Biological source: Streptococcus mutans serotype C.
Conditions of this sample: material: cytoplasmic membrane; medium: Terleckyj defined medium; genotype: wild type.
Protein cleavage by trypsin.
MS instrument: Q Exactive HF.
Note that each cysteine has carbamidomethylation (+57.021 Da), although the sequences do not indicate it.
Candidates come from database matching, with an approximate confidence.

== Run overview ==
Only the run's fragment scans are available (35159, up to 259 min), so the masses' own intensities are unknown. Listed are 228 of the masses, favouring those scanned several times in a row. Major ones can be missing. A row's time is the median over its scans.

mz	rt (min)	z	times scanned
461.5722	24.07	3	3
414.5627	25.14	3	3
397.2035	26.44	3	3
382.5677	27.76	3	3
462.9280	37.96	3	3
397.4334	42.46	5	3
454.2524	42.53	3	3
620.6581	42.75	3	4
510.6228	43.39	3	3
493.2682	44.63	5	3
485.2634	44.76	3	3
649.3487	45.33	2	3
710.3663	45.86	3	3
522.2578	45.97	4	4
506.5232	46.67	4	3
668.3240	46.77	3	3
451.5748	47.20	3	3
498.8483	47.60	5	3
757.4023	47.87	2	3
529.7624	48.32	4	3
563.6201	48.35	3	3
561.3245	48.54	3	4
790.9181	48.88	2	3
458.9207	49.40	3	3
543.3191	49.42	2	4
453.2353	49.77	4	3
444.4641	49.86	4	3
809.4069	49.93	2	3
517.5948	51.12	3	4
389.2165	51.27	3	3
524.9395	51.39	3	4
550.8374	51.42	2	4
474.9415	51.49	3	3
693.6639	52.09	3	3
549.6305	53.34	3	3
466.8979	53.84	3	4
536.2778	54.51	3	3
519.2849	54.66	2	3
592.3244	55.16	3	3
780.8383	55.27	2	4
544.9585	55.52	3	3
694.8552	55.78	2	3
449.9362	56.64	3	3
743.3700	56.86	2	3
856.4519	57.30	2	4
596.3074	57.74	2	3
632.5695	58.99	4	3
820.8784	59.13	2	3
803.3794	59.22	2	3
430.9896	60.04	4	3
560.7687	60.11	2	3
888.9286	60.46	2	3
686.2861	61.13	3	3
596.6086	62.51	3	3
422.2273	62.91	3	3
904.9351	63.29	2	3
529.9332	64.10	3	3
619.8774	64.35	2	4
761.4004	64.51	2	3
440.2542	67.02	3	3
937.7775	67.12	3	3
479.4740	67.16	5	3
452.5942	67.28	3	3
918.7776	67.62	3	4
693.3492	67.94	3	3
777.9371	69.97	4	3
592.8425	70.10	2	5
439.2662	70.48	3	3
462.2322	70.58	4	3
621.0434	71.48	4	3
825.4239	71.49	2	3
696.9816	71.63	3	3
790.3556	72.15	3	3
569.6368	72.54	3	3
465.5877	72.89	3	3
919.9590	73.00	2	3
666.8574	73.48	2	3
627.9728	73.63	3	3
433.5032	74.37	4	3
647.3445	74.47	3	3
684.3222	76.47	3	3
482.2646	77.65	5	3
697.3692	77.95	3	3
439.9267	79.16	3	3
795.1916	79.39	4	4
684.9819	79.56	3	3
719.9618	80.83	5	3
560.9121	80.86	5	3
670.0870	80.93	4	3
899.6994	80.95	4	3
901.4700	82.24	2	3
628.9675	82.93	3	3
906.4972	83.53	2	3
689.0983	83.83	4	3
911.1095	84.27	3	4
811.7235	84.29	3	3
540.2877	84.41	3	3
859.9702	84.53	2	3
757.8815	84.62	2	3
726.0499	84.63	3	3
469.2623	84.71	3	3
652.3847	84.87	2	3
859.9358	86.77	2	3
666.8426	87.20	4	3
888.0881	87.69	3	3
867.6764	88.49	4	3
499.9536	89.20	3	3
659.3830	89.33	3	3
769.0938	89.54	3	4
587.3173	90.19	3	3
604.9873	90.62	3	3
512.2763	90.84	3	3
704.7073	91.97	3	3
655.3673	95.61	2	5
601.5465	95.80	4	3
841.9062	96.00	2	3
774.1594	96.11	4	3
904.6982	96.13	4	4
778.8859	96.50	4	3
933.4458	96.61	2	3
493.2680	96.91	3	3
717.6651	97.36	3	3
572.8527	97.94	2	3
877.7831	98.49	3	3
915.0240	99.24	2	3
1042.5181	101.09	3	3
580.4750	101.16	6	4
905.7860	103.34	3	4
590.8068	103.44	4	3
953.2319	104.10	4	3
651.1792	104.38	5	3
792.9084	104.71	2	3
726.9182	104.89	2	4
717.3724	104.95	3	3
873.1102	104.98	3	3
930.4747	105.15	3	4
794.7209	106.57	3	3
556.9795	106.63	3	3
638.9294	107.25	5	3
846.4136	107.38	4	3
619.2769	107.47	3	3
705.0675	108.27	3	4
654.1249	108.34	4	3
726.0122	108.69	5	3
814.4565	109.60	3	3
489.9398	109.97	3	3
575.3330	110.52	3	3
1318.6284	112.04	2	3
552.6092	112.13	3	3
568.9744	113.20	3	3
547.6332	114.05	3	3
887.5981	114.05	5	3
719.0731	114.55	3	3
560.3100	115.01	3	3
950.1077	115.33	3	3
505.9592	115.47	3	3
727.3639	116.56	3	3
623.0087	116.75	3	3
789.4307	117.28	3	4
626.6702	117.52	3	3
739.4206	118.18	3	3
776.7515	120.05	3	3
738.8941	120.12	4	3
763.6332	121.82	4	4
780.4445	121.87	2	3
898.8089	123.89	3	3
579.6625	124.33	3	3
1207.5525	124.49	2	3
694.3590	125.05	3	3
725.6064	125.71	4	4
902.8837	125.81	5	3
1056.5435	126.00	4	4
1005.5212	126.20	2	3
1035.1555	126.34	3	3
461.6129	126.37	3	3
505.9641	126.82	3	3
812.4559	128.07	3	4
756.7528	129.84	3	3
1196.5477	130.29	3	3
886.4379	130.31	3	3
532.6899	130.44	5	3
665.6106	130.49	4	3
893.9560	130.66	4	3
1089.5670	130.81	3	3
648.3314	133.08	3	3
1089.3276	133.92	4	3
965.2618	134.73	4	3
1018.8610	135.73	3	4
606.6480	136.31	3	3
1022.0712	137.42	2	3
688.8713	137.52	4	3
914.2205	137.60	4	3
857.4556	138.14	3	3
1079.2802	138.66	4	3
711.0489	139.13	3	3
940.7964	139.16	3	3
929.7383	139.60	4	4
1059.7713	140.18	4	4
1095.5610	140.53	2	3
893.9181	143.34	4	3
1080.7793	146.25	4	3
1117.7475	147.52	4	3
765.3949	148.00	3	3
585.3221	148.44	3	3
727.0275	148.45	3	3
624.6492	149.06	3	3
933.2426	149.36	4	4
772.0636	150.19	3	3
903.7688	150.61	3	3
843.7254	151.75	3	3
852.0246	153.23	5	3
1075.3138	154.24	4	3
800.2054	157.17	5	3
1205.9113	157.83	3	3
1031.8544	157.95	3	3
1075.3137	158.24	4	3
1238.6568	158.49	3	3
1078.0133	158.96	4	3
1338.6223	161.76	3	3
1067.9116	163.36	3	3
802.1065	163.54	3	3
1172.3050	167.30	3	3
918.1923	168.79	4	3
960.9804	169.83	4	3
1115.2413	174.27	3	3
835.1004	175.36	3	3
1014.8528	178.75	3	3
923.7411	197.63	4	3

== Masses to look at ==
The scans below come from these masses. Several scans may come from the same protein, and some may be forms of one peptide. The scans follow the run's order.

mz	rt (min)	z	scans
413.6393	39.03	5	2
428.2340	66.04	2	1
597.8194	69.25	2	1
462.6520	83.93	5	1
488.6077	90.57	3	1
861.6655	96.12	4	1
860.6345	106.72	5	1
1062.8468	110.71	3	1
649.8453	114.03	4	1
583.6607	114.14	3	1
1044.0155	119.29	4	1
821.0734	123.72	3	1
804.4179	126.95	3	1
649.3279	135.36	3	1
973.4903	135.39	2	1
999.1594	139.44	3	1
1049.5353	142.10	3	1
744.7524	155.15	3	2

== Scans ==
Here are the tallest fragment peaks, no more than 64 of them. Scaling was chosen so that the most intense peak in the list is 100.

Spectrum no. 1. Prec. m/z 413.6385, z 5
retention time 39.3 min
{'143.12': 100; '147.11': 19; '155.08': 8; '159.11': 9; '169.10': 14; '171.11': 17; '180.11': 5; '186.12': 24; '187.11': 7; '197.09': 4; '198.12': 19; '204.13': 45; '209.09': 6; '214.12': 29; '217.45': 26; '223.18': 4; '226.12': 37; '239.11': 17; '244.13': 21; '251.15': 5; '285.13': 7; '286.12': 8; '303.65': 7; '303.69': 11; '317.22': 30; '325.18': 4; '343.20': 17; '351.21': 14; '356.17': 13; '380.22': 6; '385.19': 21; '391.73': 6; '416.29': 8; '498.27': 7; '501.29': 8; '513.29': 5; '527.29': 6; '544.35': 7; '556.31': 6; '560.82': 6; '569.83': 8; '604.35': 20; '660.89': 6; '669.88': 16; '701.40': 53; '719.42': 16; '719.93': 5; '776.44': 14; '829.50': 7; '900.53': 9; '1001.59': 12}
Leading candidate: AVNKVNVSLHTAKPGMVIGK isolated at M+1
Estimated confidence: probable, 90%
Peak labels:
ion	m/z
a2	143.12
y1	147.11
internal PG	155.08
y3(2+)	159.11
b2	171.11
y2-H2O	186.12
y2-NH3	187.11
b4-H2O(2+)	198.12
y2	204.13
internal VN	214.12
internal HT	239.11
internal LH	251.15
internal PGM	286.12
y3	317.22
y7(2+)	351.21
y11(3+)	380.22
internal PGMV	385.19
y4	416.29
y10(2+)	501.29
y11-H2O(2+)	560.82
y11(2+)	569.83
y6	604.35
y13-H2O(2+)	660.89
y13(2+)	669.88
y7	701.40
y14(2+)	719.42
y15(2+)	776.44
y8	829.50
y9	900.53
y10	1001.59

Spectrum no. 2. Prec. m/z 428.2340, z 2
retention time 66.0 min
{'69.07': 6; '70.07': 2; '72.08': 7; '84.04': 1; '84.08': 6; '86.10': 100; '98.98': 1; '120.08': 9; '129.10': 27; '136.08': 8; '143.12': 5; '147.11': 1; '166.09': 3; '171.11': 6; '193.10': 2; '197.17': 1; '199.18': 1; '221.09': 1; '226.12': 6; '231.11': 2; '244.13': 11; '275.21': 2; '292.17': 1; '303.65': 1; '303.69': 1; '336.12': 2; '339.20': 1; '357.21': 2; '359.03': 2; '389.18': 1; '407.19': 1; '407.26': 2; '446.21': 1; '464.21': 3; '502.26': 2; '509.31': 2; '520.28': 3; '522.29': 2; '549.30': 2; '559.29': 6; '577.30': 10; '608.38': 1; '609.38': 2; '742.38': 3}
Leading candidate: IGYDKLF
Estimated confidence: secure, 99%
Peak labels:
ion	m/z
imm(K-NH3)	84.08
imm(L/I)	86.10
imm(F)	120.08
imm(Y)	136.08
a2	143.12
y1	166.09
b2	171.11
internal GY-CO	193.10
internal GY	221.09
internal DK	244.13
internal GYD	336.12
internal DKL	357.21
internal YDK	407.19
y3	407.26
internal GYDK	464.21
internal YDKL	520.28
y4	522.29
a5	549.30
b5-H2O	559.29
b5	577.30
y6	742.38

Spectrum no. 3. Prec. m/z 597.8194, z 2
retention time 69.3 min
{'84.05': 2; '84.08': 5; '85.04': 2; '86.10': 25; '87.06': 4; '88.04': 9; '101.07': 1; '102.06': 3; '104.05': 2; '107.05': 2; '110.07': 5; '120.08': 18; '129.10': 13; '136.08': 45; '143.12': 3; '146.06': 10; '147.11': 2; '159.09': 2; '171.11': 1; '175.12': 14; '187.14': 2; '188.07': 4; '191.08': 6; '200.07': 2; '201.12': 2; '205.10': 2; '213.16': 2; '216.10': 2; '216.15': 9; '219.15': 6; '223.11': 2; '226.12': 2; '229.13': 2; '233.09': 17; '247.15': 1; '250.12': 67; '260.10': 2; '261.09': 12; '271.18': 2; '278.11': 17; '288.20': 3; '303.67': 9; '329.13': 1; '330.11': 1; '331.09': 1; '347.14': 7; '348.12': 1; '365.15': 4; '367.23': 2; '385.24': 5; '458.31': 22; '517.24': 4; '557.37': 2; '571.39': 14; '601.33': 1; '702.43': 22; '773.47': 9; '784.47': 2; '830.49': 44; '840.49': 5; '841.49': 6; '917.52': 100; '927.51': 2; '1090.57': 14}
Leading candidate: NYSGAMIGILR
Estimated confidence: secure, 99%
Peak labels:
ion	m/z
imm(L/I)	86.10
a1	87.06
imm(M)	104.05
imm(Y)	136.08
internal IG-CO	143.12
internal IG	171.11
y1	175.12
internal SGA	216.10
a2	250.12
b2-H2O	260.10
b2-NH3	261.09
y2-NH3	271.18
b2	278.11
y2	288.20
b3-H2O	347.14
b3-NH3	348.12
b3	365.15
y4	458.31
y5	571.39
y6	702.43
y7	773.47
y8	830.49
y9	917.52

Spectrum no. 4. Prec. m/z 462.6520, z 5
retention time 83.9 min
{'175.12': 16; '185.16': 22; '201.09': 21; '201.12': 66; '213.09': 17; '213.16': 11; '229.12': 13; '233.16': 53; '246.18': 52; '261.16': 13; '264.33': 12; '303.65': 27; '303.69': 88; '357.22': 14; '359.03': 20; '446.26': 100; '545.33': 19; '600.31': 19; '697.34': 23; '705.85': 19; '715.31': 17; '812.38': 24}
Leading candidate: LFDFLKEHHDQLQIVAEVK
Estimated confidence: probable, 90%
Peak labels:
ion	m/z
internal IV-CO	185.16
internal AE	201.09
internal EV-CO	201.12
internal IV	213.16
internal EV	229.12
a2	233.16
y2	246.18
b2	261.16
y3-H2O	357.22
y4	446.26
y5	545.33
b11(2+)	705.85

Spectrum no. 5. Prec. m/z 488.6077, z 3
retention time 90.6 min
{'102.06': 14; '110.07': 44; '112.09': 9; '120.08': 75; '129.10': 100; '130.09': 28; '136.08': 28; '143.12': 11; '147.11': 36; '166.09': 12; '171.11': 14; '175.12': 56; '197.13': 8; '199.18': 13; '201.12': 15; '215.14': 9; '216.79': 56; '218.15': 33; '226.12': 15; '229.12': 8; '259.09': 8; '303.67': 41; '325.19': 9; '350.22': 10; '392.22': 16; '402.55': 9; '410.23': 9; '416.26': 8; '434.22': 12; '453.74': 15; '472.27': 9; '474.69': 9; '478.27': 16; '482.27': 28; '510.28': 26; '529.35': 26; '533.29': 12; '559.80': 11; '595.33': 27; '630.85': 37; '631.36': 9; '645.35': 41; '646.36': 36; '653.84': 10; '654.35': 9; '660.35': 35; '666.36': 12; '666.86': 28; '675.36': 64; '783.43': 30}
Leading candidate: not identified

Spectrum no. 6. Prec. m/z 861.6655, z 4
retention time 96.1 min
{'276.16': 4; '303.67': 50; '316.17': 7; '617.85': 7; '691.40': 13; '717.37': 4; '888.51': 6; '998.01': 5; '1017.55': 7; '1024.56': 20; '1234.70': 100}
Leading candidate: IAMAFDTDDNEQVGQTTSDGIPIYGISSIKEK
Estimated confidence: uncertain, 60%
Close rivals: something unlisted - uncertain, 40%
Peak labels:
ion	m/z
y2	276.16
b3	316.17
y11(2+)	617.85
y6	691.40
y9	1024.56
y11	1234.70

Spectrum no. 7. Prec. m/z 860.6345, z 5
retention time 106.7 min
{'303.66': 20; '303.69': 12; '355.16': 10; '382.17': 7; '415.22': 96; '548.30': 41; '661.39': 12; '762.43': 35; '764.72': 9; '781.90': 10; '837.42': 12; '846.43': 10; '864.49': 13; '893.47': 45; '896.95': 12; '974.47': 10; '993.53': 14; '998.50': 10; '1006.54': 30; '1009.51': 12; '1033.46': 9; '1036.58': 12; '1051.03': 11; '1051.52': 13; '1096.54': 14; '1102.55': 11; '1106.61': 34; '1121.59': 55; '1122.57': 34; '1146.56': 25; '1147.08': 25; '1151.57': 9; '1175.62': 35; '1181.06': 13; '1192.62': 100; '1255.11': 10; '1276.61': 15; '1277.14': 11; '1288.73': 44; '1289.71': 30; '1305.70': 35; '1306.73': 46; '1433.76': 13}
Leading candidate: VAYENTHFALENGFRPVVGTTGFTQEQIADLMTLSADKK
Estimated confidence: probable, 90%
Peak labels:
ion	m/z
y5	548.30
y6	661.39
y7	762.43
y14(2+)	781.90
y15-NH3(2+)	837.42
y8	893.47
y18(2+)	998.50
b9	1033.46
b19(2+)	1051.52
y10	1121.59
b10	1146.56
b22(2+)	1181.06
y11	1192.62
y12	1305.70
y13	1433.76

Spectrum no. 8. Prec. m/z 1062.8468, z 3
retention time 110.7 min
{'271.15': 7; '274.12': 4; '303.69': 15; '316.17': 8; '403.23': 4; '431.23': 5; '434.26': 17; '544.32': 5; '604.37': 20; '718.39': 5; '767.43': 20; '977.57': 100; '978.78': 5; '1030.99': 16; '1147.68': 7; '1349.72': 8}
Leading candidate: IAMAFDTDDNEQVGQTTSDGIPIYGISSIK
Estimated confidence: uncertain, 60%
Close rivals: something unlisted - uncertain, 40%
Peak labels:
ion	m/z
internal AMA	274.12
b3	316.17
internal PIYG	431.23
y4	434.26
internal PIYGI	544.32
y6	604.37
y7	767.43
y9	977.57
y11	1147.68
y13	1349.72

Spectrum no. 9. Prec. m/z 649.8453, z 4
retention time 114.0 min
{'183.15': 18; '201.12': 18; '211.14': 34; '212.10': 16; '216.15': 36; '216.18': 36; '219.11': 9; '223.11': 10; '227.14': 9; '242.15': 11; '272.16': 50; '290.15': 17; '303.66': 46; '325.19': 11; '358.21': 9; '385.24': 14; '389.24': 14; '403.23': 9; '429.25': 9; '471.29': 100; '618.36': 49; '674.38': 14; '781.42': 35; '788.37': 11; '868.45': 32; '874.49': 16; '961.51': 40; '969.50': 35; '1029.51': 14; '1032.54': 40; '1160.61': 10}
Leading candidate: GKKTDEELQPLFAAVTSYFPNIK
Estimated confidence: probable, 90%
Peak labels:
ion	m/z
internal AAV	242.15
internal AVT	272.16
internal FAA	290.15
internal PNI	325.19
internal PLF	358.21
internal LFAA	403.23
internal PLFA	429.25
y4	471.29
y5	618.36
y6	781.42
b7	788.37
y7	868.45
y8	969.50
b9	1029.51

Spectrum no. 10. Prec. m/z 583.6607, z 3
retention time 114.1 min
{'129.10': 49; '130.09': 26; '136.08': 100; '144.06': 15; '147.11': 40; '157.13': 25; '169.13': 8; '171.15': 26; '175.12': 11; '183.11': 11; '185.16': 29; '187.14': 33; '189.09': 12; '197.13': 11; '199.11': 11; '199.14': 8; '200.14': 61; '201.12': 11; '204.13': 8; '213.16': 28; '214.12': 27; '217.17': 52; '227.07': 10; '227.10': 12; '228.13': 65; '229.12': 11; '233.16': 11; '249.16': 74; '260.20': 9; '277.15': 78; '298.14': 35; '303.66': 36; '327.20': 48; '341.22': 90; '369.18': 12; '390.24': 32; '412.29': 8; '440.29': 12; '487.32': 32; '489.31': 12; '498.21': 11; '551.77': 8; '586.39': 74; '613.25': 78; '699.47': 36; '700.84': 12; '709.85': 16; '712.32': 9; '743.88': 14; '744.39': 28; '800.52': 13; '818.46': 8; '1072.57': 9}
Leading candidate: IYLVEDDTTIVNLLK
Estimated confidence: secure, 99%
Peak labels:
ion	m/z
y1-H2O	129.10
y1-NH3	130.09
imm(Y)	136.08
y1	147.11
y3(2+)	187.14
a2	249.16
y2	260.20
b2	277.15
internal IVN	327.20
internal NLL	341.22
b3	390.24
internal IVNL	440.29
y4	487.32
b4	489.31
y5	586.39
y6	699.47
y7	800.52

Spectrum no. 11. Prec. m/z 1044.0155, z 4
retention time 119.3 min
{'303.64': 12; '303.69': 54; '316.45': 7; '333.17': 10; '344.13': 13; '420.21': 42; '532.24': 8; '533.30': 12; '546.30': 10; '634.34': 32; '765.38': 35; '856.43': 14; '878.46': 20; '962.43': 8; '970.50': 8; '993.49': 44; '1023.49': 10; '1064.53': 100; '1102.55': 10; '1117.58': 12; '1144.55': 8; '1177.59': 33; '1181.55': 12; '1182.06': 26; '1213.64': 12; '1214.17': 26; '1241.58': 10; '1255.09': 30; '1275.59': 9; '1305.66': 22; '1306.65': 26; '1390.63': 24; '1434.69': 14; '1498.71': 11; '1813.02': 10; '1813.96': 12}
Leading candidate: VAYENTHFALEN[+0.9840]GFRPVVGTTGFTQEQIADLMTLSADK isolated at M+1
Estimated confidence: probable, 90%
Peak labels:
ion	m/z
y3	333.17
y4	420.21
y5	533.30
y6	634.34
y7	765.38
y8	878.46
b8	962.43
y9	993.49
b18(2+)	1023.49
y10	1064.53
b20(2+)	1102.55
b21-NH3(2+)	1144.55
y11	1177.59
b22(2+)	1181.55
b22(2+)+i	1182.06
b23(2+)	1255.09
b11	1275.59
y12	1305.66
b12	1390.63
y13	1434.69

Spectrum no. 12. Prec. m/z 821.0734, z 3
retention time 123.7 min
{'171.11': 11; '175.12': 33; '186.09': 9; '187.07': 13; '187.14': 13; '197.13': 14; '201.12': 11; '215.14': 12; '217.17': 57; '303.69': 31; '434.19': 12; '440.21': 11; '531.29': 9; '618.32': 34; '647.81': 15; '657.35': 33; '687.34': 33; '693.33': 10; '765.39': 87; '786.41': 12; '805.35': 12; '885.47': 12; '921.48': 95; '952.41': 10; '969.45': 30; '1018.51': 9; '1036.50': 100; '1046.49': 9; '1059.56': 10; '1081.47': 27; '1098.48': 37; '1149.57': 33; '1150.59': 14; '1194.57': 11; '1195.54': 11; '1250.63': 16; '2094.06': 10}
Leading candidate: QGHQIEEFELTLDGVFSNLER
Estimated confidence: secure, 99%
Peak labels:
ion	m/z
y1	175.12
b2	186.09
internal LT-CO	187.14
internal LT-H2O	197.13
internal LT	215.14
b4-NH3	434.19
y4	531.29
y5	618.32
b11-H2O(2+)	647.81
b6	693.33
y6	765.39
b7-NH3	805.35
y8	921.48
b8-NH3	952.41
b8	969.45
y9-H2O	1018.51
y9	1036.50
b9-NH3	1081.47
b9	1098.48
y10	1149.57
y11	1250.63

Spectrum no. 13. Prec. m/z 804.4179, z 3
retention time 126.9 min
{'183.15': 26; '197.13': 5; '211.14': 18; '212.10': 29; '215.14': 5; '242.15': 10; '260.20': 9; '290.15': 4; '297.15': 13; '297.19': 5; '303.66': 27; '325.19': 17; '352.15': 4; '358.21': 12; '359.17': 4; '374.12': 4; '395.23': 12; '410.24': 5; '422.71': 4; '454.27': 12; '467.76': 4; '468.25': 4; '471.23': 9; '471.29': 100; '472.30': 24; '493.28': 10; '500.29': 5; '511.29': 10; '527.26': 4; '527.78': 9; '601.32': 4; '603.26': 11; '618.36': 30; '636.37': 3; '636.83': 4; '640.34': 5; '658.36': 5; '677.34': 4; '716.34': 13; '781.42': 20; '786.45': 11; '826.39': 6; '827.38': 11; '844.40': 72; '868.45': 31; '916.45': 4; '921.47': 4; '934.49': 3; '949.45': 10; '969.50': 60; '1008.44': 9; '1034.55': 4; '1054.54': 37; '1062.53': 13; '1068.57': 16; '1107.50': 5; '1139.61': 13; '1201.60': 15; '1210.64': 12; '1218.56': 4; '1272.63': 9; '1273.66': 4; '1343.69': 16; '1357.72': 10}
Compared with scan 9, this peptide measures about 185.12 Da lighter. Recurring here: scan 9's y4, y5, y6, y7 and y8. Shifted by that mass: that scan's b7 to 603.26 (b5 here), b9 to 844.40 (b7 here).
Leading candidate: KTDEELQPLFAAVTSYFPNIK
Estimated confidence: secure, 99%
Peak labels:
ion	m/z
internal PL-CO	183.15
internal PL	211.14
internal PN	212.10
internal LQ	242.15
y2	260.20
internal FAA	290.15
internal PNI	325.19
internal TSY	352.15
internal PLF	358.21
internal FPN	359.17
internal DEE	374.12
b7(2+)	422.71
y4-NH3	454.27
b8(2+)	471.23
y4	471.29
internal PLFAA	500.29
b9(2+)	527.78
b10(2+)	601.32
b5	603.26
y5	618.36
b11(2+)	636.83
b6	716.34
y6	781.42
b7-H2O	826.39
b7-NH3	827.38
b7	844.40
y7	868.45
y8	969.50
b9	1054.54
y9	1068.57
y10	1139.61
b10	1201.60
y11	1210.64
b11	1272.63
b12	1343.69
y12	1357.72

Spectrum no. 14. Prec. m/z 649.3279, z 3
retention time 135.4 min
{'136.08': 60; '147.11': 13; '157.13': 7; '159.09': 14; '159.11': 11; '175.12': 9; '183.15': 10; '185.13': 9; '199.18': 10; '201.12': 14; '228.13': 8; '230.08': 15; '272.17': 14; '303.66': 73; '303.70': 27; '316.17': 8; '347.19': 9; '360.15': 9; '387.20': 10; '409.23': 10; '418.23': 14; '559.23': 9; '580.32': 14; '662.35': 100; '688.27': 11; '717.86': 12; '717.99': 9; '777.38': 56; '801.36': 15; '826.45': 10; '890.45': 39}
Leading candidate: NDSELELAALLDPFAAEK
Estimated confidence: secure, 99%
Peak labels:
ion	m/z
y1	147.11
internal LA-CO	157.13
internal LA	185.13
b2	230.08
internal PFA	316.17
y3	347.19
internal DPF	360.15
internal PFAA	387.20
y4	418.23
b5	559.23
y6	662.35
b6	688.27
y7	777.38
b7	801.36
y8	890.45

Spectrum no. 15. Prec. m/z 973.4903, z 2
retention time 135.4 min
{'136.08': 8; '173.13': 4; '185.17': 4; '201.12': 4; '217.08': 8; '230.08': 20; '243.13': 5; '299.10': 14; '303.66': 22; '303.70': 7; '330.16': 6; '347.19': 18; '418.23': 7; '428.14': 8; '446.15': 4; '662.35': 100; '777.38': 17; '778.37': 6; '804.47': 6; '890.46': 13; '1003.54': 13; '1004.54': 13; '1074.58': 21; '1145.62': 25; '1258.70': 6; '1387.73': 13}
The same neutral mass as scan 14, in a different charge state and at about the same time. Recurring here: that scan's b2, y3, y4, y6, y7 and y8.
Leading candidate: NDSELELAALLDPFAAEK
Estimated confidence: secure, 99%
Peak labels:
ion	m/z
internal SE	217.08
b2	230.08
internal EL	243.13
b3-H2O	299.10
y3-NH3	330.16
y3	347.19
y4	418.23
b4-H2O	428.14
b4	446.15
y6	662.35
y7	777.38
y8	890.46
y9	1003.54
y9+i	1004.54
y10	1074.58
y11	1145.62
y12	1258.70
y13	1387.73

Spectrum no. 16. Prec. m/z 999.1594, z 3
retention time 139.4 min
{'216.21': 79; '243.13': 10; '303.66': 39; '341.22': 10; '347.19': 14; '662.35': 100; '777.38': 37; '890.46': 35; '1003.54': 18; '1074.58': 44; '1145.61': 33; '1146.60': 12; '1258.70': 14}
Leading candidate: M[+15.9949]GSTAVDMIKNDSELELAALLDPFAAEK
Estimated confidence: uncertain, 45%
Close rivals: MGSTAVDM[+15.9949]IKNDSELELAALLDPFAAEK - uncertain, 40%
These differ only in where the modification sits.
Peak labels (top candidate):
ion	m/z
internal EL	243.13
y3	347.19
y6	662.35
y7	777.38
y8	890.46
y9	1003.54
y10	1074.58
y11	1145.61
y12	1258.70

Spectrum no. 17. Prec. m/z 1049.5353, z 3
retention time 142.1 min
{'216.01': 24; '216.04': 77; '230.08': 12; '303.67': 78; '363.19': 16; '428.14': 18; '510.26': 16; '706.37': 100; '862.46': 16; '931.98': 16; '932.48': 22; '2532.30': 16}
Leading candidate: NDSELELAALLDPFAAEKEIDGVPVFTDK
Estimated confidence: uncertain, 60%
Close rivals: something unlisted - uncertain, 40%
Peak labels:
ion	m/z
b2	230.08
y3	363.19
b4-H2O	428.14
y4	510.26
y6	706.37
y8	862.46
y17(2+)	931.98
y17(2+)+i	932.48

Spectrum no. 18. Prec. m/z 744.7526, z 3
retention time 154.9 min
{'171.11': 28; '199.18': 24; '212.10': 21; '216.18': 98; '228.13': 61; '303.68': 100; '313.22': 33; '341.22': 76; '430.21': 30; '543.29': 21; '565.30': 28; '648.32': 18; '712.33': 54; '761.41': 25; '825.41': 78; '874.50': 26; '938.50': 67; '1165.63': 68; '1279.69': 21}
Leading candidate: LGGLIAPNFAIGAVLLM[+15.9949]EFAAK
Estimated confidence: probable, 90%
Peak labels:
ion	m/z
b2	171.11
internal PN	212.10
b3	228.13
a4	313.22
b4	341.22
internal APNF	430.21
internal PNFAI	543.29
y5	565.30
y6	712.33
y7-CH4SO	761.41
y7	825.41
y8-CH4SO	874.50
y8	938.50
y11	1165.63

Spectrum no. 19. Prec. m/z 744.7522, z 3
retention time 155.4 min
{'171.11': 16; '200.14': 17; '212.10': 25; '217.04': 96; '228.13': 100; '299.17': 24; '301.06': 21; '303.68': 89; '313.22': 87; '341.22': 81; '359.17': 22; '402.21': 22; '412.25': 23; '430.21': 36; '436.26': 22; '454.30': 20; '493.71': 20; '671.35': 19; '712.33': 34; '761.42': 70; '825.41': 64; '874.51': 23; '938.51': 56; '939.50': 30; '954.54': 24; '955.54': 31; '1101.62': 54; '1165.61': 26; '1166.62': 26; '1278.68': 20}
Same precursor as scan 18. Recurring here: that scan's b2, b3, b4, y6, y7, y8 and y11.
Leading candidate: LGGLIAPNFAIGAVLLM[+15.9949]EFAAK
Estimated confidence: probable, 90%
Peak labels:
ion	m/z
b2	171.11
a3	200.14
b3	228.13
a4	313.22
b4	341.22
internal PNF	359.17
internal APNF	430.21
y4	436.26
b5	454.30
y6	712.33
y7-CH4SO	761.42
y7	825.41
y8	938.51
b10	954.54
y11-CH4SO	1101.62
y11	1165.61
y11+i	1166.62

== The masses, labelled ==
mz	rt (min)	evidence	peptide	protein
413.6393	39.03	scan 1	AVNKVNVSLHTAKPGMVIGK isolated at M+1	rpsC
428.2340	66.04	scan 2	IGYDKLF	DUF3592 domain-containing protein (A0AAX1K490)
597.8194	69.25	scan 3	NYSGAMIGILR	DUF3592 domain-containing protein (A0AAX1K490)
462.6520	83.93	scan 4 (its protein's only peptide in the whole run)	LFDFLKEHHDQLQIVAEVK	trpC (rests on one peptide)
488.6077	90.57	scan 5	unknown	-
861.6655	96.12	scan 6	IAMAFDTDDNEQVGQTTSDGIPIYGISSIKEK (uncertain)	rex, if the peptide is right
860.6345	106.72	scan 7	VAYENTHFALENGFRPVVGTTGFTQEQIADLMTLSADKK	dapB
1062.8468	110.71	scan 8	IAMAFDTDDNEQVGQTTSDGIPIYGISSIK (uncertain)	rex, if the peptide is right
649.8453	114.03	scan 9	GKKTDEELQPLFAAVTSYFPNIK	DUF3592 domain-containing protein (A0AAX1K490)
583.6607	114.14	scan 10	IYLVEDDTTIVNLLK	Response regulator transcription factor (A0AAX1K479)
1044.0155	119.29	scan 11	VAYENTHFALEN[+0.9840]GFRPVVGTTGFTQEQIADLMTLSADK isolated at M+1	dapB
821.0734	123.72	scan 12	QGHQIEEFELTLDGVFSNLER	Response regulator transcription factor (A0AAX1K479)
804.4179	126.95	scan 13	KTDEELQPLFAAVTSYFPNIK	DUF3592 domain-containing protein (A0AAX1K490)
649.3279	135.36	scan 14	NDSELELAALLDPFAAEK	dapB
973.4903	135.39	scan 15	NDSELELAALLDPFAAEK	dapB
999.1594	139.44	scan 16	M[+15.9949]GSTAVDMIKNDSELELAALLDPFAAEK (site uncertain)	dapB
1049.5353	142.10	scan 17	NDSELELAALLDPFAAEKEIDGVPVFTDK (uncertain)	dapB, if the peptide is right
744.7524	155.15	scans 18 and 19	LGGLIAPNFAIGAVLLM[+15.9949]EFAAK	dapB

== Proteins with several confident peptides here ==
- Scans 2, 3, 9 and 13: 4 peptides of DUF3592 domain-containing protein (IGS65_003265, A0AAX1K490). These scans cover residues 133-143 and 292-321 of its 321 residues.
- Scans 7, 11, 14, 15, 16, 18 and 19: 5 peptides of 4-hydroxy-tetrahydrodipicolinate reductase (dapB, Q8DUL9). These scans cover residues 14-41 and 71-131 of its 255 residues. Scan 17 may belong here too.
- Scans 10 and 12: 2 peptides of Response regulator transcription factor (IGS65_003190, A0AAX1K479). These scans cover residues 7-21 and 127-147 of its 223 residues.